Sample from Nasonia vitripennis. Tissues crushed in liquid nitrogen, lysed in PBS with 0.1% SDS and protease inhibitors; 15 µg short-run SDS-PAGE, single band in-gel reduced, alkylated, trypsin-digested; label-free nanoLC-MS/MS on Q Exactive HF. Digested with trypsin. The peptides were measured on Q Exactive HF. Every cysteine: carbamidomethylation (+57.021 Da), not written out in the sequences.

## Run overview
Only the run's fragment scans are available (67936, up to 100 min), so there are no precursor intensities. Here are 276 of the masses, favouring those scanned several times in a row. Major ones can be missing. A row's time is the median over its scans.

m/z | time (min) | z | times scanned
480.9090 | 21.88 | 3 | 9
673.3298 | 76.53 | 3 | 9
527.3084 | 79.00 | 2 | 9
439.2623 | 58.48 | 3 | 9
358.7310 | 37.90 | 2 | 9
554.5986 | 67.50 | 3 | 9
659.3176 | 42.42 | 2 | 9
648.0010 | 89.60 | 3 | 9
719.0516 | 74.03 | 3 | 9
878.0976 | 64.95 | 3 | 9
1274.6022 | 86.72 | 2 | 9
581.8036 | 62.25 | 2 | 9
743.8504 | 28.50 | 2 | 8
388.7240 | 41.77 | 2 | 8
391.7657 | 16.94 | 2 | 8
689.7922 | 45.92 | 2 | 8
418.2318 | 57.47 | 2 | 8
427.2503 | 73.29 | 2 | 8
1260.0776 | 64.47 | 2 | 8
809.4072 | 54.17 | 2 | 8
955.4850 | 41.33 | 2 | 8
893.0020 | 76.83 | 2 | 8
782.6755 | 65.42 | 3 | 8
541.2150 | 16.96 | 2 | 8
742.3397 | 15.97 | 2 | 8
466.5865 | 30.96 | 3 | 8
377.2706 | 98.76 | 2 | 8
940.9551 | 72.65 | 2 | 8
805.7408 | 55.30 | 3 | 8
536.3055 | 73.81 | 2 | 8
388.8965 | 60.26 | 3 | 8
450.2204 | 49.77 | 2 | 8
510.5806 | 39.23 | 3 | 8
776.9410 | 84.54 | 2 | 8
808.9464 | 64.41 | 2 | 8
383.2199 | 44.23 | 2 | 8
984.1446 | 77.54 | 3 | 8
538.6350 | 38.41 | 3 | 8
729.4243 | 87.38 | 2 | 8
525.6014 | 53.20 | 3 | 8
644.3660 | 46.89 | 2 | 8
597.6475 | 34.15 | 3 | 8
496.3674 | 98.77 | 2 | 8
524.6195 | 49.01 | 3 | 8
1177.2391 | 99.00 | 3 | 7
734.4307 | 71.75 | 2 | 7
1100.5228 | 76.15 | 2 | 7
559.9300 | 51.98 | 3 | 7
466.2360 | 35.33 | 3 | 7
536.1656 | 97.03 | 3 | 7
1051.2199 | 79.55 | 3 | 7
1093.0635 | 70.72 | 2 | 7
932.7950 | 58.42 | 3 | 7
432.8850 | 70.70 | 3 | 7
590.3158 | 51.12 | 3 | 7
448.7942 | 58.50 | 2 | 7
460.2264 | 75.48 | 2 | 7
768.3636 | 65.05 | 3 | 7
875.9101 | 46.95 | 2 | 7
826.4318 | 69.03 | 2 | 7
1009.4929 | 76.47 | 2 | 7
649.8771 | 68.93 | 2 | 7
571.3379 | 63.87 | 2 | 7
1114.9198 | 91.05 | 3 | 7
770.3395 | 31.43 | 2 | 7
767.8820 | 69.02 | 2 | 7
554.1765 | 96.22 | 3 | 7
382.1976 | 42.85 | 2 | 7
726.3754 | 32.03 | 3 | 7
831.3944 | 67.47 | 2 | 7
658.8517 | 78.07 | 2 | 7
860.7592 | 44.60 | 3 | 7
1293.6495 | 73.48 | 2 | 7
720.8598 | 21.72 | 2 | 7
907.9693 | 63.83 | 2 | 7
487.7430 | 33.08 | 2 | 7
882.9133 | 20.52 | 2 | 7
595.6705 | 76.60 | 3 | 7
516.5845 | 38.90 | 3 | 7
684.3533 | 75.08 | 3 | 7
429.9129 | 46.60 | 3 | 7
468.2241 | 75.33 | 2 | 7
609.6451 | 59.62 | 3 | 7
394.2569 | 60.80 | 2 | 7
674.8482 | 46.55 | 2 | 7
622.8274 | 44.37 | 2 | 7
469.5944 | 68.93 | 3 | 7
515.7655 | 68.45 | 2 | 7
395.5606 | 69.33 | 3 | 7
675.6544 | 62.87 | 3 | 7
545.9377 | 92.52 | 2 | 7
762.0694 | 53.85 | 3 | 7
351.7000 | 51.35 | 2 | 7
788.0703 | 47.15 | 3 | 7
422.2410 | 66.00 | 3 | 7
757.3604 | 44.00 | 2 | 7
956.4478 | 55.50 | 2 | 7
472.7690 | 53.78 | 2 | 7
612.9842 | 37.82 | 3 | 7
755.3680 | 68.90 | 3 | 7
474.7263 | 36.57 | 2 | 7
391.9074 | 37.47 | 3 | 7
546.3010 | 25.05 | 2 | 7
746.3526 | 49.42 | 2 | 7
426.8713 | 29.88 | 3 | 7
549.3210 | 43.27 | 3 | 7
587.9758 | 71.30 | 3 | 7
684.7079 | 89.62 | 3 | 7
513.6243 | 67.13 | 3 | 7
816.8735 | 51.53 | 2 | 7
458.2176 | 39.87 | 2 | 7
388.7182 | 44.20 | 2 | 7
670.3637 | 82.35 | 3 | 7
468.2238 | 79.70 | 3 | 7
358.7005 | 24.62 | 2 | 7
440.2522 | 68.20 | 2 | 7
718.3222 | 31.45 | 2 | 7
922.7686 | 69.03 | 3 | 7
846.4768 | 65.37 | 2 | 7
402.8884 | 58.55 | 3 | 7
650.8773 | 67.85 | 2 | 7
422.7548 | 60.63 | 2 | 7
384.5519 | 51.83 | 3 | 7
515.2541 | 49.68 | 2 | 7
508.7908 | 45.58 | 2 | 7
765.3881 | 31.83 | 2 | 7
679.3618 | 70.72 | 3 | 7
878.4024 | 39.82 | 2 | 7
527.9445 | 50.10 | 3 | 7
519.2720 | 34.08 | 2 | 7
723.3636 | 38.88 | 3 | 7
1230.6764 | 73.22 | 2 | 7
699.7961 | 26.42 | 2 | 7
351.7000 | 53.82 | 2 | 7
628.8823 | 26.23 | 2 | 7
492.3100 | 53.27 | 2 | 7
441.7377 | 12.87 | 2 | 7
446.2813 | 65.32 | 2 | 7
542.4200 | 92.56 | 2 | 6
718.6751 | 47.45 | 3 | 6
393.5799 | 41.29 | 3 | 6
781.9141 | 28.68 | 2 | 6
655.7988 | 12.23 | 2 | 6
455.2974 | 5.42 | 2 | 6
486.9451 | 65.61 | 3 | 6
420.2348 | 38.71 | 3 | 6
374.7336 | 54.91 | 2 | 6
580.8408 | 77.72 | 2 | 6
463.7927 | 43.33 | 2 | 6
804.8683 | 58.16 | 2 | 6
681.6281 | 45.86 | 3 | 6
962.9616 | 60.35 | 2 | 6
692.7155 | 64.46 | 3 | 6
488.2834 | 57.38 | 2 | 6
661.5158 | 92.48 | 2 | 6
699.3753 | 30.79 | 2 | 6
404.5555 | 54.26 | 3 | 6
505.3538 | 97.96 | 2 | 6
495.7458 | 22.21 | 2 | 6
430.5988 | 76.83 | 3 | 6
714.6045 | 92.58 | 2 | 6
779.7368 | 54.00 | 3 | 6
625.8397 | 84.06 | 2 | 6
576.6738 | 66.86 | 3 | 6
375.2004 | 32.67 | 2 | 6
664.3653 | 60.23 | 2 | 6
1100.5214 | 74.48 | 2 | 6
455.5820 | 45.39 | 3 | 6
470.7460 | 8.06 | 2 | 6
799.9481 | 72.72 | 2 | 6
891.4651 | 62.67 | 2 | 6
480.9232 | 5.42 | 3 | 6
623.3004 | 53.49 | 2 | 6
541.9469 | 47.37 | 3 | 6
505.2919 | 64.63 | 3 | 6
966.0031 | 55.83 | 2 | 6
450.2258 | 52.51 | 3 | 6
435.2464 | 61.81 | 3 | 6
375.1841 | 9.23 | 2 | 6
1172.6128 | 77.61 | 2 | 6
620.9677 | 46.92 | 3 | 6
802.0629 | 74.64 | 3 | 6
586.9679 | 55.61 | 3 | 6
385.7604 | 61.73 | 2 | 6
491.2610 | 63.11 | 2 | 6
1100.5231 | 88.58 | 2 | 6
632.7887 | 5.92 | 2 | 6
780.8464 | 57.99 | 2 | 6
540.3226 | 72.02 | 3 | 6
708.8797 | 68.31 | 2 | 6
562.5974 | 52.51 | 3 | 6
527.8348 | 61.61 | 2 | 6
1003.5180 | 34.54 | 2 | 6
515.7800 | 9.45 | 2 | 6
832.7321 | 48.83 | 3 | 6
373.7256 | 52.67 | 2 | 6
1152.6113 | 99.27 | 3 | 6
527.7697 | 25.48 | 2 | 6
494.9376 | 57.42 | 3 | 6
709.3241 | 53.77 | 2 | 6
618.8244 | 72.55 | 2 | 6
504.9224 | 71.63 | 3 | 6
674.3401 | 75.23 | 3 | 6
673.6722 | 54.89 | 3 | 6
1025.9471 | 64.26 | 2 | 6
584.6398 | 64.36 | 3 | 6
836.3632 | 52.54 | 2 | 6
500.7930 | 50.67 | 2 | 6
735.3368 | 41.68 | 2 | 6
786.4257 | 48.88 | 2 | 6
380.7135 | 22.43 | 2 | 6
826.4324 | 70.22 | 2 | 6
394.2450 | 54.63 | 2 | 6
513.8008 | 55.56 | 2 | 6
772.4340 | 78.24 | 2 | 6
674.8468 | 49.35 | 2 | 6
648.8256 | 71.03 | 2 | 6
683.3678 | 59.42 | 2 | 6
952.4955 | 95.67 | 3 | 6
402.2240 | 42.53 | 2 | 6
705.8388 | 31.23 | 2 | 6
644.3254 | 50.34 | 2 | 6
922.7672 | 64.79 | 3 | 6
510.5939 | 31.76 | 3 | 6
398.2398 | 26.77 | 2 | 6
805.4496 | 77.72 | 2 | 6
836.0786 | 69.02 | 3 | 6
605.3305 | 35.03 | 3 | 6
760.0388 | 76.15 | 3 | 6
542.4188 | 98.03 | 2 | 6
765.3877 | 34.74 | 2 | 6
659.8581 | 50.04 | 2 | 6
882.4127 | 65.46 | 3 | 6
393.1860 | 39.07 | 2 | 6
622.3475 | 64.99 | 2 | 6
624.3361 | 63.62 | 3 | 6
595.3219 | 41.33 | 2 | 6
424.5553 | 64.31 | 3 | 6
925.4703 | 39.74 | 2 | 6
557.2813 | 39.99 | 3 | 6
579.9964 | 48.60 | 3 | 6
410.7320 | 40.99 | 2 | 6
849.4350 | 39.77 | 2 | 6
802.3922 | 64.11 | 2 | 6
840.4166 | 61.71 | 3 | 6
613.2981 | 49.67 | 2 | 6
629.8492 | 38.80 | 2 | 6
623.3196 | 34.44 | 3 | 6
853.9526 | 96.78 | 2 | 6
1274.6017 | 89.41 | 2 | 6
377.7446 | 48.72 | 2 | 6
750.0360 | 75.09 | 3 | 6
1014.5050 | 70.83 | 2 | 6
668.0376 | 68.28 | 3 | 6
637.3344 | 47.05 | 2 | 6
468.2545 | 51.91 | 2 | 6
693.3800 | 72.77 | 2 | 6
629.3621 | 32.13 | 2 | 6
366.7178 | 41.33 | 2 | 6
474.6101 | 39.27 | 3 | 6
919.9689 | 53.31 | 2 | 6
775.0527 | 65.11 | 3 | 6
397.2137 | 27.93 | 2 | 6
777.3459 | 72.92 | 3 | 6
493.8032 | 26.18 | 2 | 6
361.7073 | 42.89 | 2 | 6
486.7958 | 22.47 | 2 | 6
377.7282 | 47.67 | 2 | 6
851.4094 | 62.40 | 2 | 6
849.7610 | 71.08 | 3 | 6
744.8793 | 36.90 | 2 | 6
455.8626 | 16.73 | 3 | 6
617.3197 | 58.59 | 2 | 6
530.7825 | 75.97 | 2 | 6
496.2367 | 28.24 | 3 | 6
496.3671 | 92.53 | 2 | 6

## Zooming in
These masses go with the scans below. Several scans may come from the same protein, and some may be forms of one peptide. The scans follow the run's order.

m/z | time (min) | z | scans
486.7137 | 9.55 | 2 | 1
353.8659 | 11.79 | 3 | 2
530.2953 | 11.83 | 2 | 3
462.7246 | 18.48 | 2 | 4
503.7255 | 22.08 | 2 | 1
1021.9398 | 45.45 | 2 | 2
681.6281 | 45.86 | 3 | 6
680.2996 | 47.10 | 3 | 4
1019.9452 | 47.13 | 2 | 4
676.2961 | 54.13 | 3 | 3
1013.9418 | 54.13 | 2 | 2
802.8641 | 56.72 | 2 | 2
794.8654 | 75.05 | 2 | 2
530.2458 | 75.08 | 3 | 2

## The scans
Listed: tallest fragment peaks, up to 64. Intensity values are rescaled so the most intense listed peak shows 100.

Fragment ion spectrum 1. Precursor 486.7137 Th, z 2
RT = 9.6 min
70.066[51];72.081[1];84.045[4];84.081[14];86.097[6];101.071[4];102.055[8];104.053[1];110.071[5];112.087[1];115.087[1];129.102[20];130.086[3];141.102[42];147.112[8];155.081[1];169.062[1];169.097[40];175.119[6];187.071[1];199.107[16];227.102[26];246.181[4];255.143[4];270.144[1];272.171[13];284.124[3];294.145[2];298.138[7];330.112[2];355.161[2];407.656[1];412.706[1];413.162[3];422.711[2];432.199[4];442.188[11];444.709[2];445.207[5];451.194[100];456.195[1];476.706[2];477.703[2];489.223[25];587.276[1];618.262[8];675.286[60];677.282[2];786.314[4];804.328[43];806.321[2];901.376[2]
Assigned peaks: 175.119 (y1 +R) | 272.171 (y2 +P) | 432.199 (y3 +C) | 489.223 (y4 +G) | 618.262 (y5 +E) | 675.286 (y6 +G) | 804.328 (y7 +E) | 901.376 (y8 +P) | 451.194 (y8^2) | 169.097 (b2 +AP) | 298.138 (b3 +E) | 355.161 (b4 +G) | 255.143 (y2-17) | 786.314 (y7-18) | 442.188 (y8-18^2) | 141.102 (a2) | 270.144 (a3) | 477.703 (precursor-18^2) | 169.062 (internal EG-18) | 187.071 (internal EG) | 199.107 (internal PE-28) | 227.102 (internal PE) | 284.124 (internal PEG) | 70.066 (imm P) | 84.045 (imm E-18) | 102.055 (imm E) | 112.087 (imm R-17)
Top candidate: APEGEGCPR (confidence 99%)

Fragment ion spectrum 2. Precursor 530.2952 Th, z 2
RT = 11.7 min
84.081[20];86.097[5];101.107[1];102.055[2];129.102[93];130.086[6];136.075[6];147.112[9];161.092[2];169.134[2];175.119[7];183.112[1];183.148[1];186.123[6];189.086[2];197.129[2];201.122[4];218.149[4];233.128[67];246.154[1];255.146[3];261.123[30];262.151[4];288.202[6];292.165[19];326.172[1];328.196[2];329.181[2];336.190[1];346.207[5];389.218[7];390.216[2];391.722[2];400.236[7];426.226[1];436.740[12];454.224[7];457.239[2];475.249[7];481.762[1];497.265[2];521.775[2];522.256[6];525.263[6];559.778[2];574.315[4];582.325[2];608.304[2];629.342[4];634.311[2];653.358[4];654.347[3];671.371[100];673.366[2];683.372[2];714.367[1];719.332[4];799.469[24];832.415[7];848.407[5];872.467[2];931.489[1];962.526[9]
Assigned peaks: 147.112 (y1 +K) | 218.149 (y2 +A) | 346.207 (y3 +Q) | 475.249 (y4 +E) | 574.315 (y5 +V) | 671.371 (y6 +P) | 336.190 (y6^2) | 799.469 (y7 +K) | 400.236 (y7^2) | 962.526 (y8 +Y) | 481.762 (y8^2) | 261.123 (b2 +PY) | 389.218 (b3 +K) | 457.239 (b8^2) | 129.102 (y1-18) | 130.086 (y1-17) | 201.122 (y2-17) | 328.196 (y3-18) | 329.181 (y3-17) | 653.358 (y6-18) | 654.347 (y6-17) | 391.722 (y7-17^2) | 233.128 (a2) | 521.775 (precursor-17^2) | 169.134 (internal PV-28) | 197.129 (internal PV) | 292.165 (internal YK) | 326.172 (internal PVE) | 454.224 (internal PVEQ) | 525.263 (internal PVEQA) | 84.081 (imm K-17) | 101.107 (imm K) | 102.055 (imm E) | 136.075 (imm Y)
Top candidate: PYKPVEQAK (confidence 99%)

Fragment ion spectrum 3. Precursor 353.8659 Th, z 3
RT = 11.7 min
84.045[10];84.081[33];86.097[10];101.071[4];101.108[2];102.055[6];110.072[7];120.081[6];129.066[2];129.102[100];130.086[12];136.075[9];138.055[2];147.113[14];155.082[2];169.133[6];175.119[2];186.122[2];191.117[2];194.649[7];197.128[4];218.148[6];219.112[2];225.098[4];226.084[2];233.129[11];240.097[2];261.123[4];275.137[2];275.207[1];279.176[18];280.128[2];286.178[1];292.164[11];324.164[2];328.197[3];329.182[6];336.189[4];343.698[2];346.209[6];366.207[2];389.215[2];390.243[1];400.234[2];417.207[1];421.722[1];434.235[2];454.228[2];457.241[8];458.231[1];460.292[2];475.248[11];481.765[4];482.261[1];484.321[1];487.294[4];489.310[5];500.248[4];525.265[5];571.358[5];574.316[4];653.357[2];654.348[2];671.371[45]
Same neutral mass as scan 2, in a different charge state and at about the same time. Recurring here: scan 2's y2, y3, y4, y5, y6, y6^2, y7^2 and y8^2.
Assigned peaks: 147.113 (y1 +K) | 218.148 (y2 +A) | 346.209 (y3 +Q) | 475.248 (y4 +E) | 574.316 (y5 +V) | 671.371 (y6 +P) | 336.189 (y6^2) | 400.234 (y7^2 +K) | 481.765 (y8^2 +Y) | 261.123 (b2 +PY) | 389.215 (b3 +K) | 421.722 (b7^2) | 457.241 (b8^2 +A) | 129.102 (y1-18) | 130.086 (y1-17) | 328.197 (y3-18) | 329.182 (y3-17) | 653.357 (y6-18) | 654.348 (y6-17) | 233.129 (a2) | 454.228 (internal PVEQ) | 525.265 (internal PVEQA) | 84.045 (imm E-18) | 84.081 (imm K-17) | 101.071 (imm Q) | 101.108 (imm K) | 102.055 (imm E) | 136.075 (imm Y)
Top candidate: PYKPVEQAK (confidence 99%)

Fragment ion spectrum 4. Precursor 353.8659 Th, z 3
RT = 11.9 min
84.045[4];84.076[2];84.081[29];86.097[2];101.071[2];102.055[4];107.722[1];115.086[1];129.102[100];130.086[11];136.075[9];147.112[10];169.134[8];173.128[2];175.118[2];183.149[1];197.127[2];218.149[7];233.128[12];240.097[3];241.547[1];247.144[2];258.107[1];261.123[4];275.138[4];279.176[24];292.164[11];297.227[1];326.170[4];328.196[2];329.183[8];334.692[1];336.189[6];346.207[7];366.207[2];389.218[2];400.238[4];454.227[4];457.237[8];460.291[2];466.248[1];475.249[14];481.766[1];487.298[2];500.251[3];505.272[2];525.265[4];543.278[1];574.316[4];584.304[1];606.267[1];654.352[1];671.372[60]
Same precursor as scan 3 and at about the same time. Recurring here: that scan's y2, y3, y4, y5, y6, y6^2, y7^2 and y8^2.
Assigned peaks: 147.112 (y1 +K) | 218.149 (y2 +A) | 346.207 (y3 +Q) | 475.249 (y4 +E) | 574.316 (y5 +V) | 671.372 (y6 +P) | 336.189 (y6^2) | 400.238 (y7^2 +K) | 481.766 (y8^2 +Y) | 261.123 (b2 +PY) | 389.218 (b3 +K) | 457.237 (b8^2) | 129.102 (y1-18) | 130.086 (y1-17) | 328.196 (y3-18) | 329.183 (y3-17) | 233.128 (a2) | 169.134 (internal PV-28) | 197.127 (internal PV) | 240.097 (internal EQ-18) | 258.107 (internal EQ) | 292.164 (internal YK) | 326.170 (internal PVE) | 454.227 (internal PVEQ) | 525.265 (internal PVEQA) | 84.045 (imm E-18) | 84.081 (imm K-17) | 101.071 (imm Q) | 102.055 (imm E) | 136.075 (imm Y)
Top candidate: PYKPVEQAK (confidence 99%)

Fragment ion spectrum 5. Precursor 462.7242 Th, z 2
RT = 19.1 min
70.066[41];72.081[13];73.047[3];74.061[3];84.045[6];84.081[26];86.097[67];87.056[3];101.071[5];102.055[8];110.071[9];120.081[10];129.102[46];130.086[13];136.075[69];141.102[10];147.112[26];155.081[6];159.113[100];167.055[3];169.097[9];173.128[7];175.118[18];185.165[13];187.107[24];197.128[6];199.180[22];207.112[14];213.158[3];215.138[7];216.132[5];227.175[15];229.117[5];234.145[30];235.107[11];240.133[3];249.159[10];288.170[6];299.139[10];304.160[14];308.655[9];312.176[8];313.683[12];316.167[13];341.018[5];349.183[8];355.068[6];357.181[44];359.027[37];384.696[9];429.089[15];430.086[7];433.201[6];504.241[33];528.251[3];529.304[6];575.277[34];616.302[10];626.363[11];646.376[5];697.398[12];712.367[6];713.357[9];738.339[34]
Assigned peaks: 175.118 (y1 +R) | 304.160 (y2 +E) | 433.201 (y3 +E) | 504.241 (y4 +A) | 575.277 (y5 +A) | 738.339 (y6 +Y) | 187.107 (b2 +SV) | 169.097 (b2-18) | 159.113 (a2) | 72.081 (imm V) | 84.045 (imm E-18) | 102.055 (imm E) | 136.075 (imm Y)
Top candidate: SVYAAEER (confidence 99%)

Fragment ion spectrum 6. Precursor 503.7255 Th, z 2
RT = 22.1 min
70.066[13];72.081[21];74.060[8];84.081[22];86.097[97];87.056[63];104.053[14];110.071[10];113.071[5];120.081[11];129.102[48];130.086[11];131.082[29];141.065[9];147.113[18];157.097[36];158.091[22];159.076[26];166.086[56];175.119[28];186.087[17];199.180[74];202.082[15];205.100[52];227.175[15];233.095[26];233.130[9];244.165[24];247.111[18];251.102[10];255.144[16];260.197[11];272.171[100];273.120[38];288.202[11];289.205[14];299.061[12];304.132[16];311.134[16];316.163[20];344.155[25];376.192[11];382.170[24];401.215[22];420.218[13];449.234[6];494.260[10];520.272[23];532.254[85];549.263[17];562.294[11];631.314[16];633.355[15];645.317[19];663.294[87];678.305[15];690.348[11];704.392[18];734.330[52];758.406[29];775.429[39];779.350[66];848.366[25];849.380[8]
Assigned peaks: 175.119 (y1 +R) | 272.171 (y2 +P) | 401.215 (y3 +E) | 532.254 (y4 +M) | 663.294 (y5 +M) | 734.330 (y6 +A) | 848.366 (y7 +N) | 159.076 (b2 +AS) | 273.120 (b3 +N) | 344.155 (b4 +A) | 158.091 (y1-17) | 255.144 (y2-17) | 141.065 (b2-18) | 131.082 (a2) | 316.163 (a4) | 70.066 (imm P) | 87.056 (imm N) | 104.053 (imm M)
Top candidate: ASNAMMEPR (confidence 99%)
Apparently also in the isolation window: LITEEASSR (2+, m/z 503.26): 227.175 (b2) | 420.218 (y4) | 549.263 (y5) | 678.305 (y6) | 779.350 (y7)

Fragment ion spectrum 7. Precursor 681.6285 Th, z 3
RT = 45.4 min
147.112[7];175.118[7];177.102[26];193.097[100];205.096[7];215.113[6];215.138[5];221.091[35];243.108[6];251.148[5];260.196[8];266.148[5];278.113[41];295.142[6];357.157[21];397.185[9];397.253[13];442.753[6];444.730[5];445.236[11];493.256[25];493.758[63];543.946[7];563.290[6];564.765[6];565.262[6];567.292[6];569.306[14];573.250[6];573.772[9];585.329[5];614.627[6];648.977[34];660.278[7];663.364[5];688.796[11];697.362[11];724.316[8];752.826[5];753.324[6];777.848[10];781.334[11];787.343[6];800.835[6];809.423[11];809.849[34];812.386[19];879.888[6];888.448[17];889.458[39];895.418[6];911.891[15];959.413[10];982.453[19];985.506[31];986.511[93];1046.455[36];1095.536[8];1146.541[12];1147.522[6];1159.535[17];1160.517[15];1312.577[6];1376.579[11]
Assigned peaks: 147.112 (y1 +K) | 260.196 (y2 +L) | 397.253 (y3 +H) | 569.306 (y5 +GD) | 697.362 (y6 +Q) | 812.386 (y7 +D) | 959.413 (y8 +M[+15.9949]) | 1046.455 (y9 +S) | 1159.535 (y10 +L) | 660.278 (y11^2 +C) | 1376.579 (y12 +G) | 688.796 (y12^2) | 752.826 (y14^2 +GA) | 781.334 (y15^2 +G) | 809.849 (y16^2 +G) | 911.891 (y18^2 +GF) | 221.091 (b2 +GY) | 278.113 (b3 +G) | 895.418 (y8-64) | 982.453 (y9-64) | 1095.536 (y10-64) | 777.848 (y16-64^2) | 800.835 (y16-18^2) | 879.888 (y18-64^2) | 193.097 (a2) | 177.102 (internal GF-28) | 205.096 (internal GF) | 243.108 (internal GGGA) | 251.148 (internal HL) | 753.324 (y14^2 13C)
Top candidate: GYGFGGGAGCLSM[+15.9949]DQGDHLK (confidence 99%)

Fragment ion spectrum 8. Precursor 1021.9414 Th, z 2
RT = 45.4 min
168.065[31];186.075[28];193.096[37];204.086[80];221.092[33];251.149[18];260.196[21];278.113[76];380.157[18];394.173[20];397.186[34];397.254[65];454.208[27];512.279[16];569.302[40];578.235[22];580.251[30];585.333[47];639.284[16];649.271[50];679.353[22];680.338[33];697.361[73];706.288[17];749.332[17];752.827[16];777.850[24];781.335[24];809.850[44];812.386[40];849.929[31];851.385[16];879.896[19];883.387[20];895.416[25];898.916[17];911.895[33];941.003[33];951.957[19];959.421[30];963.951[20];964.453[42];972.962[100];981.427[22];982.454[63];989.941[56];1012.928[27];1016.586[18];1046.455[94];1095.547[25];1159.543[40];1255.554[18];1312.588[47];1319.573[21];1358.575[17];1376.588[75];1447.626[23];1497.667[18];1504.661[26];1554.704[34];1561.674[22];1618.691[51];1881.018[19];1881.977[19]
Same neutral mass as scan 7, at another charge and at about the same time. Shared peaks include scan 7's y8, y9, y10, y12, y14^2, y15^2, y16^2 and y18^2.
Assigned peaks: 260.196 (y2 +LK) | 397.254 (y3 +H) | 512.279 (y4 +D) | 569.302 (y5 +G) | 697.361 (y6 +Q) | 812.386 (y7 +D) | 959.421 (y8 +M[+15.9949]) | 1046.455 (y9 +S) | 1159.543 (y10 +L) | 1319.573 (y11 +C) | 1376.588 (y12 +G) | 1447.626 (y13 +A) | 1504.661 (y14 +G) | 752.827 (y14^2) | 1561.674 (y15 +G) | 781.335 (y15^2) | 1618.691 (y16 +G) | 809.850 (y16^2) | 883.387 (y17^2 +F) | 911.895 (y18^2 +G) | 221.092 (b2 +GY) | 278.113 (b3 +G) | 679.353 (y6-18) | 680.338 (y6-17) | 982.454 (y9-64) | 1095.547 (y10-64) | 1312.588 (y12-64) | 1358.575 (y12-18) | 1497.667 (y15-64) | 777.850 (y16-64^2) | 851.385 (y17-64^2) | 879.896 (y18-64^2) | 578.235 (b7-18) | 649.271 (b8-18) | 706.288 (b9-18) | 193.096 (a2) | 989.941 (precursor-64^2) | 1012.928 (precursor-18^2) | 251.149 (internal HL)
Top candidate: GYGFGGGAGCLSM[+15.9949]DQGDHLK (confidence 99%)

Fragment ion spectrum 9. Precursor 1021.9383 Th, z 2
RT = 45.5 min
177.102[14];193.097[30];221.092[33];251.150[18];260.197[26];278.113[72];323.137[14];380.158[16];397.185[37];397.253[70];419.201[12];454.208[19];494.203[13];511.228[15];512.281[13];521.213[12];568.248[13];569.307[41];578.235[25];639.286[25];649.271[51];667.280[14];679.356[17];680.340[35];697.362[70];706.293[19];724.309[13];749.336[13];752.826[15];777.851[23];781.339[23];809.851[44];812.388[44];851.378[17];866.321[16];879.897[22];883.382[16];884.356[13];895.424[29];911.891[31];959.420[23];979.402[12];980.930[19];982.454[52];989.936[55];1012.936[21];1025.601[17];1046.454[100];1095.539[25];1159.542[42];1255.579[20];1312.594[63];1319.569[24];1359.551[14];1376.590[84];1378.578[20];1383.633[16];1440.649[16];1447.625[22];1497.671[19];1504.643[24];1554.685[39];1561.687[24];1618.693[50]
Same neutral mass as scan 7, in a different charge state and at about the same time. The peaks in common include scan 7's y8, y9, y10, y12, y14^2, y15^2, y16^2 and y18^2.
Assigned peaks: 260.197 (y2 +LK) | 397.253 (y3 +H) | 512.281 (y4 +D) | 569.307 (y5 +G) | 697.362 (y6 +Q) | 812.388 (y7 +D) | 959.420 (y8 +M[+15.9949]) | 1046.454 (y9 +S) | 1159.542 (y10 +L) | 1319.569 (y11 +C) | 1376.590 (y12 +G) | 1447.625 (y13 +A) | 1504.643 (y14 +G) | 752.826 (y14^2) | 781.339 (y15^2 +G) | 1618.693 (y16 +G) | 809.851 (y16^2) | 883.382 (y17^2 +F) | 911.891 (y18^2 +G) | 221.092 (b2 +GY) | 278.113 (b3 +G) | 667.280 (b8) | 724.309 (b9 +G) | 679.356 (y6-18) | 680.340 (y6-17) | 895.424 (y8-64) | 982.454 (y9-64) | 1095.539 (y10-64) | 1255.579 (y11-64) | 1312.594 (y12-64) | 1359.551 (y12-17) | 1383.633 (y13-64) | 1440.649 (y14-64) | 1497.671 (y15-64) | 749.336 (y15-64^2) | 1554.685 (y16-64) | 777.851 (y16-64^2) | 879.897 (y18-64^2) | 521.213 (b6-18) | 578.235 (b7-18) | 649.271 (b8-18) | 706.293 (b9-18) | 866.321 (b10-18) | 979.402 (b11-18) | 193.097 (a2) | 639.286 (a8) | 989.936 (precursor-64^2) | 1012.936 (precursor-18^2) | 251.150 (internal HL)
Top candidate: GYGFGGGAGCLSM[+15.9949]DQGDHLK (confidence 99%)

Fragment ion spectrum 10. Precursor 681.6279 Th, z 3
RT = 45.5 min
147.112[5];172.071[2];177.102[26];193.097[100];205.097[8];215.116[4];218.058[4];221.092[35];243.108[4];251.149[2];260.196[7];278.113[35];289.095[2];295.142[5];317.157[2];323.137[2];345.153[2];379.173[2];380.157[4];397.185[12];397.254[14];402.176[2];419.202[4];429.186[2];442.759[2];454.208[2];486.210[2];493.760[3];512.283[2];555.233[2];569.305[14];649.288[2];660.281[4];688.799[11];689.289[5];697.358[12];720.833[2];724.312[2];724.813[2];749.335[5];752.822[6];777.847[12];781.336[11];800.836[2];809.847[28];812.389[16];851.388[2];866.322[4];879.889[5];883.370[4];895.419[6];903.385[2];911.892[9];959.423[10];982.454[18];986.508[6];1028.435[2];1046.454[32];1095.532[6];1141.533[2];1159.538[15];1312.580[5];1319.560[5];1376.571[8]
Same neutral mass as scan 9, in a different charge state and at about the same time. Recurring here: that scan's y10, y11, y12, y14^2, y15^2, y16^2, y17^2 and y18^2.
Assigned peaks: 147.112 (y1 +K) | 260.196 (y2 +L) | 397.254 (y3 +H) | 512.283 (y4 +D) | 569.305 (y5 +G) | 697.358 (y6 +Q) | 812.389 (y7 +D) | 959.423 (y8 +M[+15.9949]) | 1046.454 (y9 +S) | 1159.538 (y10 +L) | 1319.560 (y11 +C) | 660.281 (y11^2) | 1376.571 (y12 +G) | 688.799 (y12^2) | 752.822 (y14^2 +GA) | 781.336 (y15^2 +G) | 809.847 (y16^2 +G) | 883.370 (y17^2 +F) | 911.892 (y18^2 +G) | 221.092 (b2 +GY) | 278.113 (b3 +G) | 724.312 (b9) | 895.419 (y8-64) | 982.454 (y9-64) | 1028.435 (y9-18) | 1095.532 (y10-64) | 1141.533 (y10-18) | 749.335 (y15-64^2) | 777.847 (y16-64^2) | 800.836 (y16-18^2) | 851.388 (y17-64^2) | 879.889 (y18-64^2) | 903.385 (y18-17^2) | 866.322 (b10-18) | 193.097 (a2) | 172.071 (internal GGG) | 177.102 (internal GF-28) | 205.097 (internal GF) | 218.058 (internal GC) | 243.108 (internal GGGA) | 251.149 (internal HL) | 289.095 (internal AGC) | 402.176 (internal AGCL)
Top candidate: GYGFGGGAGCLSM[+15.9949]DQGDHLK (confidence 99%)

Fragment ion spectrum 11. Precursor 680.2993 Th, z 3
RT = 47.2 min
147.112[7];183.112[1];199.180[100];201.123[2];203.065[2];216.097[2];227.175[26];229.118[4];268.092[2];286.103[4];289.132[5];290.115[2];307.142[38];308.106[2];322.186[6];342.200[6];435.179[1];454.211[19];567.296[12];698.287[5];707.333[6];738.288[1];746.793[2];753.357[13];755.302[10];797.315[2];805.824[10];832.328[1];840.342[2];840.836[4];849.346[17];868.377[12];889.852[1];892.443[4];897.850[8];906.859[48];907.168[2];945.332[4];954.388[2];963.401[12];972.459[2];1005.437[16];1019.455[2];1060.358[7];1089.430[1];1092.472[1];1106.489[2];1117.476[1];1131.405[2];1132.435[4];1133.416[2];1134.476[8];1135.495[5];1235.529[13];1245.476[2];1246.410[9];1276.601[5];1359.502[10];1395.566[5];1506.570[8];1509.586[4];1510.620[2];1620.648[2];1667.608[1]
Assigned peaks: 147.112 (y1 +K) | 307.142 (y2 +C) | 454.211 (y3 +F) | 567.296 (y4 +L) | 753.357 (y6 +GE) | 868.377 (y7 +D) | 1005.437 (y8 +H) | 1134.476 (y9 +E) | 1235.529 (y10 +T) | 1395.566 (y11 +C) | 698.287 (y11^2) | 1509.586 (y12 +N) | 755.302 (y12^2) | 805.824 (y13^2 +T) | 849.346 (y14^2 +S) | 906.859 (y15^2 +D) | 963.401 (y16^2 +L) | 227.175 (b2 +LL) | 342.200 (b3 +D) | 289.132 (y2-18) | 290.115 (y2-17) | 1117.476 (y9-17) | 746.793 (y12-17^2) | 797.315 (y13-17^2) | 840.342 (y14-18^2) | 840.836 (y14-17^2) | 897.850 (y15-18^2) | 954.388 (y16-18^2) | 199.180 (a2) | 201.123 (internal LD-28) | 203.065 (internal DS) | 216.097 (internal TN) | 229.118 (internal LD) | 308.106 (internal FC)
Top candidate: LLDSTNCTEHDGELFCK (confidence 99%)

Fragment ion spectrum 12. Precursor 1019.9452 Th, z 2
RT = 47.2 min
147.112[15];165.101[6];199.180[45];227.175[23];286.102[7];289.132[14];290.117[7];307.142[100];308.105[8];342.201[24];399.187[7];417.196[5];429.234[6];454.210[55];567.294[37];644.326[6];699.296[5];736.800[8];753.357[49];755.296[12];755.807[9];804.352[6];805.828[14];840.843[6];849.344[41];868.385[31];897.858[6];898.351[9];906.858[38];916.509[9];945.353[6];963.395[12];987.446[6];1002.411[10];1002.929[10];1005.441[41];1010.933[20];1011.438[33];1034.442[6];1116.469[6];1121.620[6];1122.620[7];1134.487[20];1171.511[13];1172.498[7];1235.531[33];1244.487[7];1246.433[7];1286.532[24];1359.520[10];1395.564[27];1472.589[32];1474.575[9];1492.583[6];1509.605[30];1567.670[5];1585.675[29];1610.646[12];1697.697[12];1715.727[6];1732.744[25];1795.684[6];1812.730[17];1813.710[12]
The same neutral mass as scan 11, at another charge and at about the same time. The peaks in common include scan 11's y9, y10, y11, y12, y13^2, y14^2, y15^2 and y16^2.
Assigned peaks: 147.112 (y1 +K) | 307.142 (y2 +C) | 454.210 (y3 +F) | 567.294 (y4 +L) | 753.357 (y6 +GE) | 868.385 (y7 +D) | 1005.441 (y8 +H) | 1134.487 (y9 +E) | 1235.531 (y10 +T) | 1395.564 (y11 +C) | 1509.605 (y12 +N) | 1610.646 (y13 +T) | 805.828 (y13^2) | 1697.697 (y14 +S) | 849.344 (y14^2) | 906.858 (y15^2 +D) | 963.395 (y16^2 +L) | 227.175 (b2 +LL) | 342.201 (b3 +D) | 429.234 (b4 +S) | 644.326 (b6 +TN) | 804.352 (b7 +C) | 1034.442 (b9 +TE) | 1171.511 (b10 +H) | 1286.532 (b11 +D) | 1472.589 (b13 +GE) | 736.800 (b13^2) | 1585.675 (b14 +L) | 1732.744 (b15 +F) | 289.132 (y2-18) | 290.117 (y2-17) | 1116.469 (y9-18) | 1492.583 (y12-17) | 1795.684 (y15-17) | 897.858 (y15-18^2) | 898.351 (y15-17^2) | 1567.670 (b14-18) | 1715.727 (b15-17) | 199.180 (a2) | 1010.933 (precursor-18^2) | 1011.438 (precursor-17^2) | 308.105 (internal FC) | 417.196 (internal LDST)
Top candidate: LLDSTNCTEHDGELFCK (confidence 99%)

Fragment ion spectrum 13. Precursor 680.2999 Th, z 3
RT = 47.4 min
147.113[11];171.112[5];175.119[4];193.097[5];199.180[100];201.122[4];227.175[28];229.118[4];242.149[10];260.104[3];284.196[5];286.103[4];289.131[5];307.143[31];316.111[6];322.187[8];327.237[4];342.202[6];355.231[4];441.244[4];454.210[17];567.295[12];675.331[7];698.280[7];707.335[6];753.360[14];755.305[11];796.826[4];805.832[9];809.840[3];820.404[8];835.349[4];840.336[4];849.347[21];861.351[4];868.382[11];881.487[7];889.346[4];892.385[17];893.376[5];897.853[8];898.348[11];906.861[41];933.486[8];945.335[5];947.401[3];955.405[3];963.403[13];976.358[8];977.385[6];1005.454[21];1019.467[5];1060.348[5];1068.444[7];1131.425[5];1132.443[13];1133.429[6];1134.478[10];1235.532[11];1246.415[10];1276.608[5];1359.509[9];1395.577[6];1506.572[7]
Same precursor as scan 11 and at about the same time. Shared peaks include scan 11's y10, y11, y11^2, y12^2, y13^2, y14^2, y15^2 and y16^2.
Assigned peaks: 147.113 (y1 +K) | 307.143 (y2 +C) | 454.210 (y3 +F) | 567.295 (y4 +L) | 753.360 (y6 +GE) | 868.382 (y7 +D) | 1134.478 (y9 +EH) | 1235.532 (y10 +T) | 1395.577 (y11 +C) | 698.280 (y11^2) | 755.305 (y12^2 +N) | 805.832 (y13^2 +T) | 849.347 (y14^2 +S) | 906.861 (y15^2 +D) | 963.403 (y16^2 +L) | 227.175 (b2 +LL) | 342.202 (b3 +D) | 289.131 (y2-18) | 796.826 (y13-18^2) | 840.336 (y14-18^2) | 897.853 (y15-18^2) | 898.348 (y15-17^2) | 199.180 (a2) | 201.122 (internal LD-28) | 229.118 (internal LD)
Top candidate: LLDSTNCTEHDGELFCK (confidence 99%)

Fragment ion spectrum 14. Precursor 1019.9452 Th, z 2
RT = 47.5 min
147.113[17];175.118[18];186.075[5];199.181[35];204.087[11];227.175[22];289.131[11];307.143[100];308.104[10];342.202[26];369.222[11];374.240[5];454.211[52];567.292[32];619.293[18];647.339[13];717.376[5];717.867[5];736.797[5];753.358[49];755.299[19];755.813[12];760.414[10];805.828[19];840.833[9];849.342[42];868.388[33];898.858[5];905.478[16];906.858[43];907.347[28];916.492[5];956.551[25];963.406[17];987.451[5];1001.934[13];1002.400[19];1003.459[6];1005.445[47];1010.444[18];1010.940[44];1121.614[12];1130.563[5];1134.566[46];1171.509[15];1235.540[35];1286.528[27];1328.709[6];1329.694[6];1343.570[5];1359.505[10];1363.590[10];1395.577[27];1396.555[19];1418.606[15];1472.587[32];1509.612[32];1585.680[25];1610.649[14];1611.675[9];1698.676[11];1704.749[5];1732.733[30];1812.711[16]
Same precursor as scan 12 and at about the same time. Recurring here: that scan's y10, y11, y12, y13, y13^2, y14^2, y15^2 and y16^2.
Assigned peaks: 147.113 (y1 +K) | 307.143 (y2 +C) | 454.211 (y3 +F) | 567.292 (y4 +L) | 753.358 (y6 +GE) | 868.388 (y7 +D) | 1005.445 (y8 +H) | 1235.540 (y10 +TE) | 1395.577 (y11 +C) | 1509.612 (y12 +N) | 755.299 (y12^2) | 1610.649 (y13 +T) | 805.828 (y13^2) | 849.342 (y14^2 +S) | 1812.711 (y15 +D) | 906.858 (y15^2) | 963.406 (y16^2 +L) | 227.175 (b2 +LL) | 342.202 (b3 +D) | 1171.509 (b10) | 1286.528 (b11 +D) | 1343.570 (b12 +G) | 1472.587 (b13 +E) | 736.797 (b13^2) | 1585.680 (b14 +L) | 1732.733 (b15 +F) | 289.131 (y2-18) | 987.451 (y8-18) | 840.833 (y14-17^2) | 199.181 (a2) | 1704.749 (a15) | 1010.940 (precursor-18^2) | 308.104 (internal FC)
Top candidate: LLDSTNCTEHDGELFCK (confidence 99%)

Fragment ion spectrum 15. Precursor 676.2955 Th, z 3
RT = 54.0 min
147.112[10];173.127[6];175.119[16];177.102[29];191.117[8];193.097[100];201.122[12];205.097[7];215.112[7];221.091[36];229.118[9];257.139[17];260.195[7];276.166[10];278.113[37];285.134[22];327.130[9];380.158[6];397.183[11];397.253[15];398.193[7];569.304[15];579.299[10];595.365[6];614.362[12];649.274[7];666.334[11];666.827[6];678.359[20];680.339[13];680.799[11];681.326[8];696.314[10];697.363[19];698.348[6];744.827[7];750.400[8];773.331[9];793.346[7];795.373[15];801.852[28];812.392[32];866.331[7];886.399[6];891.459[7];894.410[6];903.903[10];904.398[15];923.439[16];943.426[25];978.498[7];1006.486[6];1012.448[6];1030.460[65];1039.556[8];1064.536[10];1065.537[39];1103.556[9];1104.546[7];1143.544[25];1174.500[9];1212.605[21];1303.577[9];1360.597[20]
Against scan 10, this peptide measures about 16.00 Da lighter. The peaks in common include scan 10's b2, b3, y1, y2, y3, y5, y6 and y7. Shifted by that mass: that scan's y8 to 943.426, y9 to 1030.460, y10 to 1143.544, y11 to 1303.577, y12 to 1360.597.
Assigned peaks: 147.112 (y1 +K) | 260.195 (y2 +L) | 397.253 (y3 +H) | 569.304 (y5 +GD) | 697.363 (y6 +Q) | 812.392 (y7 +D) | 943.426 (y8 +M) | 1030.460 (y9 +S) | 1143.544 (y10 +L) | 1303.577 (y11 +C) | 1360.597 (y12 +G) | 680.799 (y12^2) | 744.827 (y14^2 +GA) | 773.331 (y15^2 +G) | 801.852 (y16^2 +G) | 903.903 (y18^2 +GF) | 221.091 (b2 +GY) | 278.113 (b3 +G) | 680.339 (y6-17) | 795.373 (y7-17) | 1012.448 (y9-18) | 793.346 (y16-17^2) | 649.274 (b8-18) | 866.331 (b10-18) | 193.097 (a2) | 173.127 (internal LS-28) | 177.102 (internal GF-28) | 201.122 (internal LS) | 205.097 (internal GF) | 904.398 (y18^2 13C)
Top candidate: GYGFGGGAGCLSMDQGDHLK (confidence 99%)

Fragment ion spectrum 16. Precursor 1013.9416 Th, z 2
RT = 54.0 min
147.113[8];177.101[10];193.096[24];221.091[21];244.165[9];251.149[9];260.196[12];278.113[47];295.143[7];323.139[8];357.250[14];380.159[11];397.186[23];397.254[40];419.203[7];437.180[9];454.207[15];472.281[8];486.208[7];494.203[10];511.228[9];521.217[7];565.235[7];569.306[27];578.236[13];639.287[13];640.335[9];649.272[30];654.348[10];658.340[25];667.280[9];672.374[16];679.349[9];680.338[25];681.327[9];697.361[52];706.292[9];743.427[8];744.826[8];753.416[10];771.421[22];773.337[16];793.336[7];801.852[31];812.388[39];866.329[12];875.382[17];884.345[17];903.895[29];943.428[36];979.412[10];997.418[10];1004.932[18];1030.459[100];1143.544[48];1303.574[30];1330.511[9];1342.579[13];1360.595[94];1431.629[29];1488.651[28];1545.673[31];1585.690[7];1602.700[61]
Same neutral mass as scan 15, in a different charge state and at about the same time. Shared peaks include scan 15's y9, y10, y11, y12, y14^2, y15^2, y16^2 and y18^2.
Assigned peaks: 147.113 (y1 +K) | 260.196 (y2 +L) | 397.254 (y3 +H) | 569.306 (y5 +GD) | 697.361 (y6 +Q) | 812.388 (y7 +D) | 943.428 (y8 +M) | 1030.459 (y9 +S) | 1143.544 (y10 +L) | 1303.574 (y11 +C) | 1360.595 (y12 +G) | 1431.629 (y13 +A) | 1488.651 (y14 +G) | 744.826 (y14^2) | 1545.673 (y15 +G) | 773.337 (y15^2) | 1602.700 (y16 +G) | 801.852 (y16^2) | 875.382 (y17^2 +F) | 903.895 (y18^2 +G) | 221.091 (b2 +GY) | 278.113 (b3 +G) | 667.280 (b8) | 997.418 (b11 +GCL) | 1330.511 (b14 +SMD) | 679.349 (y6-18) | 680.338 (y6-17) | 1342.579 (y12-18) | 793.336 (y16-17^2) | 521.217 (b6-18) | 578.236 (b7-18) | 649.272 (b8-18) | 706.292 (b9-18) | 866.329 (b10-18) | 979.412 (b11-18) | 193.096 (a2) | 639.287 (a8) | 1004.932 (precursor-18^2) | 251.149 (internal HL)
Top candidate: GYGFGGGAGCLSMDQGDHLK (confidence 99%)

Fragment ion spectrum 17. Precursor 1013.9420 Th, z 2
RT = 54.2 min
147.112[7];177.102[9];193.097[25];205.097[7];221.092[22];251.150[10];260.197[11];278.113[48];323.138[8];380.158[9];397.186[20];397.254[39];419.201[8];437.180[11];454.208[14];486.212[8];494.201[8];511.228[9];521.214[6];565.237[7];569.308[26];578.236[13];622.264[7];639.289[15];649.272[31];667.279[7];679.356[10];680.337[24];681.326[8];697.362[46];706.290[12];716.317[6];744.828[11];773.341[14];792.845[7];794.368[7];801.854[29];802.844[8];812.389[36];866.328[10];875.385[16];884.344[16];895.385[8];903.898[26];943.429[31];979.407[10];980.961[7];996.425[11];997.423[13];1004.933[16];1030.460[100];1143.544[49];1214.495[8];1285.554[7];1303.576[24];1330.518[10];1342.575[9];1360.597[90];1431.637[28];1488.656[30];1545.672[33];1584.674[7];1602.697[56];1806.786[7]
The same precursor as scan 16 and at about the same time. The peaks in common include that scan's y14, y14^2, y15, y15^2, y16, y16^2, y17^2 and y18^2.
Assigned peaks: 147.112 (y1 +K) | 260.197 (y2 +L) | 397.254 (y3 +H) | 569.308 (y5 +GD) | 697.362 (y6 +Q) | 812.389 (y7 +D) | 943.429 (y8 +M) | 1030.460 (y9 +S) | 1143.544 (y10 +L) | 1303.576 (y11 +C) | 1360.597 (y12 +G) | 1431.637 (y13 +A) | 716.317 (y13^2) | 1488.656 (y14 +G) | 744.828 (y14^2) | 1545.672 (y15 +G) | 773.341 (y15^2) | 1602.697 (y16 +G) | 801.854 (y16^2) | 875.385 (y17^2 +F) | 1806.786 (y18 +G) | 903.898 (y18^2) | 221.092 (b2 +GY) | 278.113 (b3 +G) | 667.279 (b8) | 997.423 (b11 +GCL) | 1330.518 (b14 +SMD) | 679.356 (y6-18) | 680.337 (y6-17) | 1285.554 (y11-18) | 1342.575 (y12-18) | 1584.674 (y16-18) | 792.845 (y16-18^2) | 895.385 (y18-17^2) | 521.214 (b6-18) | 578.236 (b7-18) | 649.272 (b8-18) | 706.290 (b9-18) | 866.328 (b10-18) | 979.407 (b11-18) | 193.097 (a2) | 639.289 (a8) | 1004.933 (precursor-18^2) | 177.102 (internal GF-28) | 205.097 (internal GF) | 251.150 (internal HL)
Top candidate: GYGFGGGAGCLSMDQGDHLK (confidence 99%)

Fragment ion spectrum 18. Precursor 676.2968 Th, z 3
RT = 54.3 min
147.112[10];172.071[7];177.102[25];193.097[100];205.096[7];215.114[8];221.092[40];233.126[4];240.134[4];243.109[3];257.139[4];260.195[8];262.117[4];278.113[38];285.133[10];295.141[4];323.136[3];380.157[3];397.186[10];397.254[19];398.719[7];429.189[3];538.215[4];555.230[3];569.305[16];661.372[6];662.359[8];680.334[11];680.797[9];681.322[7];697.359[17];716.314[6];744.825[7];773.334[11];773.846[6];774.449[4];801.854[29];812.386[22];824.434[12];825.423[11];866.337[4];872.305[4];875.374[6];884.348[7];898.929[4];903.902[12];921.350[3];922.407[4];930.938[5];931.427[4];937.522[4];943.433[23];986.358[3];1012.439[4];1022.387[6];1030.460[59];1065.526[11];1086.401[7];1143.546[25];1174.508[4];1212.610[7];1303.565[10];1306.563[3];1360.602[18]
The same neutral mass as scan 16, at another charge and at about the same time. Shared peaks include scan 16's y10, y11, y12, y14^2, y15^2, y16^2, y17^2 and y18^2.
Assigned peaks: 147.112 (y1 +K) | 260.195 (y2 +L) | 397.254 (y3 +H) | 569.305 (y5 +GD) | 697.359 (y6 +Q) | 812.386 (y7 +D) | 943.433 (y8 +M) | 1030.460 (y9 +S) | 1143.546 (y10 +L) | 1303.565 (y11 +C) | 1360.602 (y12 +G) | 680.797 (y12^2) | 716.314 (y13^2 +A) | 744.825 (y14^2 +G) | 773.334 (y15^2 +G) | 801.854 (y16^2 +G) | 875.374 (y17^2 +F) | 903.902 (y18^2 +G) | 221.092 (b2 +GY) | 278.113 (b3 +G) | 884.348 (b10) | 680.334 (y6-17) | 1012.439 (y9-18) | 866.337 (b10-18) | 193.097 (a2) | 172.071 (internal GGG) | 177.102 (internal GF-28) | 205.096 (internal GF) | 243.109 (internal GGGA) | 262.117 (internal GFG)
Top candidate: GYGFGGGAGCLSMDQGDHLK (confidence 99%)

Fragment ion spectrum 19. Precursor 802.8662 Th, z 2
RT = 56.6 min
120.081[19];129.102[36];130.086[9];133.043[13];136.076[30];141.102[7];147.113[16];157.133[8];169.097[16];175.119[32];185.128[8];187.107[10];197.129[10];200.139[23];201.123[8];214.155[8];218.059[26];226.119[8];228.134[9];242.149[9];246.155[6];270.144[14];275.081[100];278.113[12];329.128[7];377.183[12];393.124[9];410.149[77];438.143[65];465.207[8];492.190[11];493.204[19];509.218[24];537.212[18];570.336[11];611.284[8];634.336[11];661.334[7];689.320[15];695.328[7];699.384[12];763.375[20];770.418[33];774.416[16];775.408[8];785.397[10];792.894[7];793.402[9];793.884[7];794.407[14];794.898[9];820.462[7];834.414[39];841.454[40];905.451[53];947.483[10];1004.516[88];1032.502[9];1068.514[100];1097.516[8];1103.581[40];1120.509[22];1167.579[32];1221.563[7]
Assigned peaks: 175.119 (y1 +R) | 246.155 (y2 +A) | 634.336 (y5 +QM[+15.9949]L) | 763.375 (y6 +E) | 834.414 (y7 +A) | 905.451 (y8 +A) | 1068.514 (y9 +Y) | 1167.579 (y10 +V) | 218.059 (b2 +CG) | 275.081 (b3 +G) | 438.143 (b4 +Y) | 537.212 (b5 +V) | 570.336 (y5-64) | 770.418 (y7-64) | 841.454 (y8-64) | 1004.516 (y9-64) | 1103.581 (y10-64) | 133.043 (a1) | 410.149 (a4) | 509.218 (a5) | 157.133 (internal LA-28) | 185.128 (internal LA) | 278.113 (internal GGY) | 377.183 (internal GGYV) | 136.076 (imm Y)
Top candidate: CGGYVYAAEQM[+15.9949]LAR (confidence 99%)

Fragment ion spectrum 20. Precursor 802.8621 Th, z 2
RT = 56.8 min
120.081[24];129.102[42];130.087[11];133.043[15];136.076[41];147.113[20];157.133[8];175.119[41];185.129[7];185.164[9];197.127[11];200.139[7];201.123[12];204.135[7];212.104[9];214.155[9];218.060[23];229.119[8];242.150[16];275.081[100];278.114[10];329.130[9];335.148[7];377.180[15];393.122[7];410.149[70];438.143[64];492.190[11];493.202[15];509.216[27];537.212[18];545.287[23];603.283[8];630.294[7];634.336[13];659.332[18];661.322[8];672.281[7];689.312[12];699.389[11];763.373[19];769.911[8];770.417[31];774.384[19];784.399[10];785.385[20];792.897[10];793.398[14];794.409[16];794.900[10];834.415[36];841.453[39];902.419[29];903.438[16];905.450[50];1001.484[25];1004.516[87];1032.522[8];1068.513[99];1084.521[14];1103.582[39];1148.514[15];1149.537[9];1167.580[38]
Same precursor as scan 19 and at about the same time. Recurring here: scan 19's b5, y1, y5, y6, y7, y8, y9 and y10.
Assigned peaks: 175.119 (y1 +R) | 634.336 (y5) | 763.373 (y6 +E) | 834.415 (y7 +A) | 905.450 (y8 +A) | 1068.513 (y9 +Y) | 1167.580 (y10 +V) | 218.060 (b2 +CG) | 275.081 (b3 +G) | 438.143 (b4 +Y) | 537.212 (b5 +V) | 770.417 (y7-64) | 841.453 (y8-64) | 1004.516 (y9-64) | 1103.582 (y10-64) | 133.043 (a1) | 410.149 (a4) | 509.216 (a5) | 278.114 (internal GGY) | 377.180 (internal GGYV) | 136.076 (imm Y)
Top candidate: CGGYVYAAEQM[+15.9949]LAR (confidence 99%)

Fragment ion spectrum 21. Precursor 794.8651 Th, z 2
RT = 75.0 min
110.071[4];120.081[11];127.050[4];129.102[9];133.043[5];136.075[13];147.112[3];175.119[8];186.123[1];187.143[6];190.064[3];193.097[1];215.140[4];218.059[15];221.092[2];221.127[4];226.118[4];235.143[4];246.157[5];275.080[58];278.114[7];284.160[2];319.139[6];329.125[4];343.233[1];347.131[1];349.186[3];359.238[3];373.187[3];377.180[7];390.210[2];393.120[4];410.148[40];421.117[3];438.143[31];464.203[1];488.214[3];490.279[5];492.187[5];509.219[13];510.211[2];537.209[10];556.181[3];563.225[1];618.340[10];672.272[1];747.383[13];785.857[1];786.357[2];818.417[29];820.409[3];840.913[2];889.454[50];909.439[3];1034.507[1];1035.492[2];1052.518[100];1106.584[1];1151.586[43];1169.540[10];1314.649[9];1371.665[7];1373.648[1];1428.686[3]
Against scan 20, the neutral mass is about 15.99 Da lighter. The peaks in common include that scan's b2, b3, b4, b5 and y1. Shifted by that mass: that scan's y5 to 618.340, y6 to 747.383, y7 to 818.417, y8 to 889.454, y9 to 1052.518.
Assigned peaks: 175.119 (y1 +R) | 246.157 (y2 +A) | 359.238 (y3 +L) | 490.279 (y4 +M) | 618.340 (y5 +Q) | 747.383 (y6 +E) | 818.417 (y7 +A) | 889.454 (y8 +A) | 1052.518 (y9 +Y) | 1151.586 (y10 +V) | 1314.649 (y11 +Y) | 1371.665 (y12 +G) | 1428.686 (y13 +G) | 218.059 (b2 +CG) | 275.080 (b3 +G) | 438.143 (b4 +Y) | 537.209 (b5 +V) | 1034.507 (y9-18) | 1035.492 (y9-17) | 133.043 (a1) | 190.064 (a2) | 410.148 (a4) | 509.219 (a5) | 785.857 (precursor-18^2) | 786.357 (precursor-17^2) | 193.097 (internal GY-28) | 221.092 (internal GY) | 278.114 (internal GGY) | 373.187 (internal QML) | 377.180 (internal GGYV) | 136.075 (imm Y)
Top candidate: CGGYVYAAEQMLAR (confidence 99%)

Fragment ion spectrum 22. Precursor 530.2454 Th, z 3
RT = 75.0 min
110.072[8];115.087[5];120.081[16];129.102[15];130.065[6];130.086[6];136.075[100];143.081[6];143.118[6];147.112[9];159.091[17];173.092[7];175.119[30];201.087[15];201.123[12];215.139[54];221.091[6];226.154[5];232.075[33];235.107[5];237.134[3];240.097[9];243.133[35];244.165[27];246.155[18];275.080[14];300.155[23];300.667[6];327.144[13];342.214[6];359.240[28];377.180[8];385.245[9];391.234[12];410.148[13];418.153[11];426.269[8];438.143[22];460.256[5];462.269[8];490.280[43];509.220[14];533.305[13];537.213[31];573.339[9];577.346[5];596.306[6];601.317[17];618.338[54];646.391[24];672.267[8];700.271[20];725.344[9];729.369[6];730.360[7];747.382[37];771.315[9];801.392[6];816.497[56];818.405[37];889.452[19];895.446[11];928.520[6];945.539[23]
Same neutral mass as scan 21, in a different charge state and at about the same time. Recurring here: scan 21's b5, y1, y2, y3, y4, y5, y6 and y8.
Assigned peaks: 175.119 (y1 +R) | 246.155 (y2 +A) | 359.240 (y3 +L) | 490.280 (y4 +M) | 618.338 (y5 +Q) | 747.382 (y6 +E) | 889.452 (y8 +AA) | 275.080 (b3 +CGG) | 438.143 (b4 +Y) | 537.213 (b5 +V) | 700.271 (b6 +Y) | 771.315 (b7 +A) | 342.214 (y3-17) | 237.134 (y4-17^2) | 601.317 (y5-17) | 729.369 (y6-18) | 730.360 (y6-17) | 801.392 (y7-17) | 410.148 (a4) | 509.220 (a5) | 115.087 (internal AA-28) | 143.081 (internal AA) | 173.092 (internal AE-28) | 201.087 (internal AE) | 221.091 (internal GY) | 235.107 (internal YA) | 377.180 (internal GGYV) | 136.075 (imm Y)
Top candidate: CGGYVYAAEQMLAR (confidence 99%)
Apparently also in the isolation window: IEGLLAAFPK (2+, m/z 529.82): 147.112 (y1) | 243.133 (b2) | 244.165 (y2) | 300.155 (b3) | 391.234 (y3) | 462.269 (y4) | 533.305 (y5) | 646.391 (y6) | 816.497 (y8) | 945.539 (y9)

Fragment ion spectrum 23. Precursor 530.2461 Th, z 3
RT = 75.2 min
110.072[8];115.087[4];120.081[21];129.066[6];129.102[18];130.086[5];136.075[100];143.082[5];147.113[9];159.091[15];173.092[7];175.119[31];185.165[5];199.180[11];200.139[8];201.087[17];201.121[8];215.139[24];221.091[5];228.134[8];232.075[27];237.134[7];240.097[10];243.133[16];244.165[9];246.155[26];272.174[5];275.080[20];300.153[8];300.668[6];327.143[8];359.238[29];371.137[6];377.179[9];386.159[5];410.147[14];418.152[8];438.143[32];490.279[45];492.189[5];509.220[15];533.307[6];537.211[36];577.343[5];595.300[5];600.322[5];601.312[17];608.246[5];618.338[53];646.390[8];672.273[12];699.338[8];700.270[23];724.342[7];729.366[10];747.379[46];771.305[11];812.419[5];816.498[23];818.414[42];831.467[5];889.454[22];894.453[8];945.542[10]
Same neutral mass as scan 21, at another charge and at about the same time. The peaks in common include that scan's y1, y2, y3, y4, y5, y6, y7 and y8.
Assigned peaks: 175.119 (y1 +R) | 246.155 (y2 +A) | 359.238 (y3 +L) | 490.279 (y4 +M) | 618.338 (y5 +Q) | 747.379 (y6 +E) | 818.414 (y7 +A) | 889.454 (y8 +A) | 275.080 (b3 +CGG) | 438.143 (b4 +Y) | 537.211 (b5 +V) | 700.270 (b6 +Y) | 771.305 (b7 +A) | 601.312 (y5-17) | 729.366 (y6-18) | 410.147 (a4) | 509.220 (a5) | 115.087 (internal AA-28) | 143.082 (internal AA) | 173.092 (internal AE-28) | 201.087 (internal AE) | 221.091 (internal GY) | 377.179 (internal GGYV) | 136.075 (imm Y)
Top candidate: CGGYVYAAEQMLAR (confidence 99%)
Apparently also in the isolation window: IEGLLAAFPK (2+, m/z 529.82): 147.113 (y1) | 243.133 (b2) | 244.165 (y2) | 300.153 (b3) | 533.307 (y5) | 646.390 (y6) | 816.498 (y8) | 945.542 (y9)

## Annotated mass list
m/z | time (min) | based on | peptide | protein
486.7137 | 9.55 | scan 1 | APEGEGCPR | LIM zinc-binding domain-containing protein (A0A7M6W5M8)
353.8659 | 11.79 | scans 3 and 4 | PYKPVEQAK | LIM zinc-binding domain-containing protein (A0A7M6W5M8)
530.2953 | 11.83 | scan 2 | PYKPVEQAK | LIM zinc-binding domain-containing protein (A0A7M6W5M8)
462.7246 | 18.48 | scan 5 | SVYAAEER | LIM zinc-binding domain-containing protein (A0A7M6W5M8)
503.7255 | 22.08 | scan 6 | ASNAMMEPR | LIM zinc-binding domain-containing protein (A0A7M6W5M8)
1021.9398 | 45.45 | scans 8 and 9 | GYGFGGGAGCLSM[+15.9949]DQGDHLK | LIM zinc-binding domain-containing protein (A0A7M6W5M8)
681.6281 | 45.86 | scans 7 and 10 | GYGFGGGAGCLSM[+15.9949]DQGDHLK | LIM zinc-binding domain-containing protein (A0A7M6W5M8)
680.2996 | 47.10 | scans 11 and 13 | LLDSTNCTEHDGELFCK | LIM zinc-binding domain-containing protein (A0A7M6W5M8)
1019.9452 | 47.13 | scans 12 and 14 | LLDSTNCTEHDGELFCK | LIM zinc-binding domain-containing protein (A0A7M6W5M8)
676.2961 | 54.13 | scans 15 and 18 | GYGFGGGAGCLSMDQGDHLK | LIM zinc-binding domain-containing protein (A0A7M6W5M8)
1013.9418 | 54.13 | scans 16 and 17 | GYGFGGGAGCLSMDQGDHLK | LIM zinc-binding domain-containing protein (A0A7M6W5M8)
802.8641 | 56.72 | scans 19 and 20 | CGGYVYAAEQM[+15.9949]LAR | LIM zinc-binding domain-containing protein (A0A7M6W5M8)
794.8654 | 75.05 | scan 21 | CGGYVYAAEQMLAR | LIM zinc-binding domain-containing protein (A0A7M6W5M8)
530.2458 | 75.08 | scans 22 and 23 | CGGYVYAAEQMLAR | LIM zinc-binding domain-containing protein (A0A7M6W5M8)

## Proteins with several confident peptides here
- Scans 1, 2, 3, 4, 5, 6, 7, 8, 9, 10, 11, 12, 13, 14, 15, 16, 17, 18, 19, 20, 21, 22 and 23: 7 peptides of LIM zinc-binding domain-containing protein (A0A7M6W5M8). These scans cover residues 2-10, 17-24, 44-60, 71-90, 99-107 and 112-134 of its 494 residues.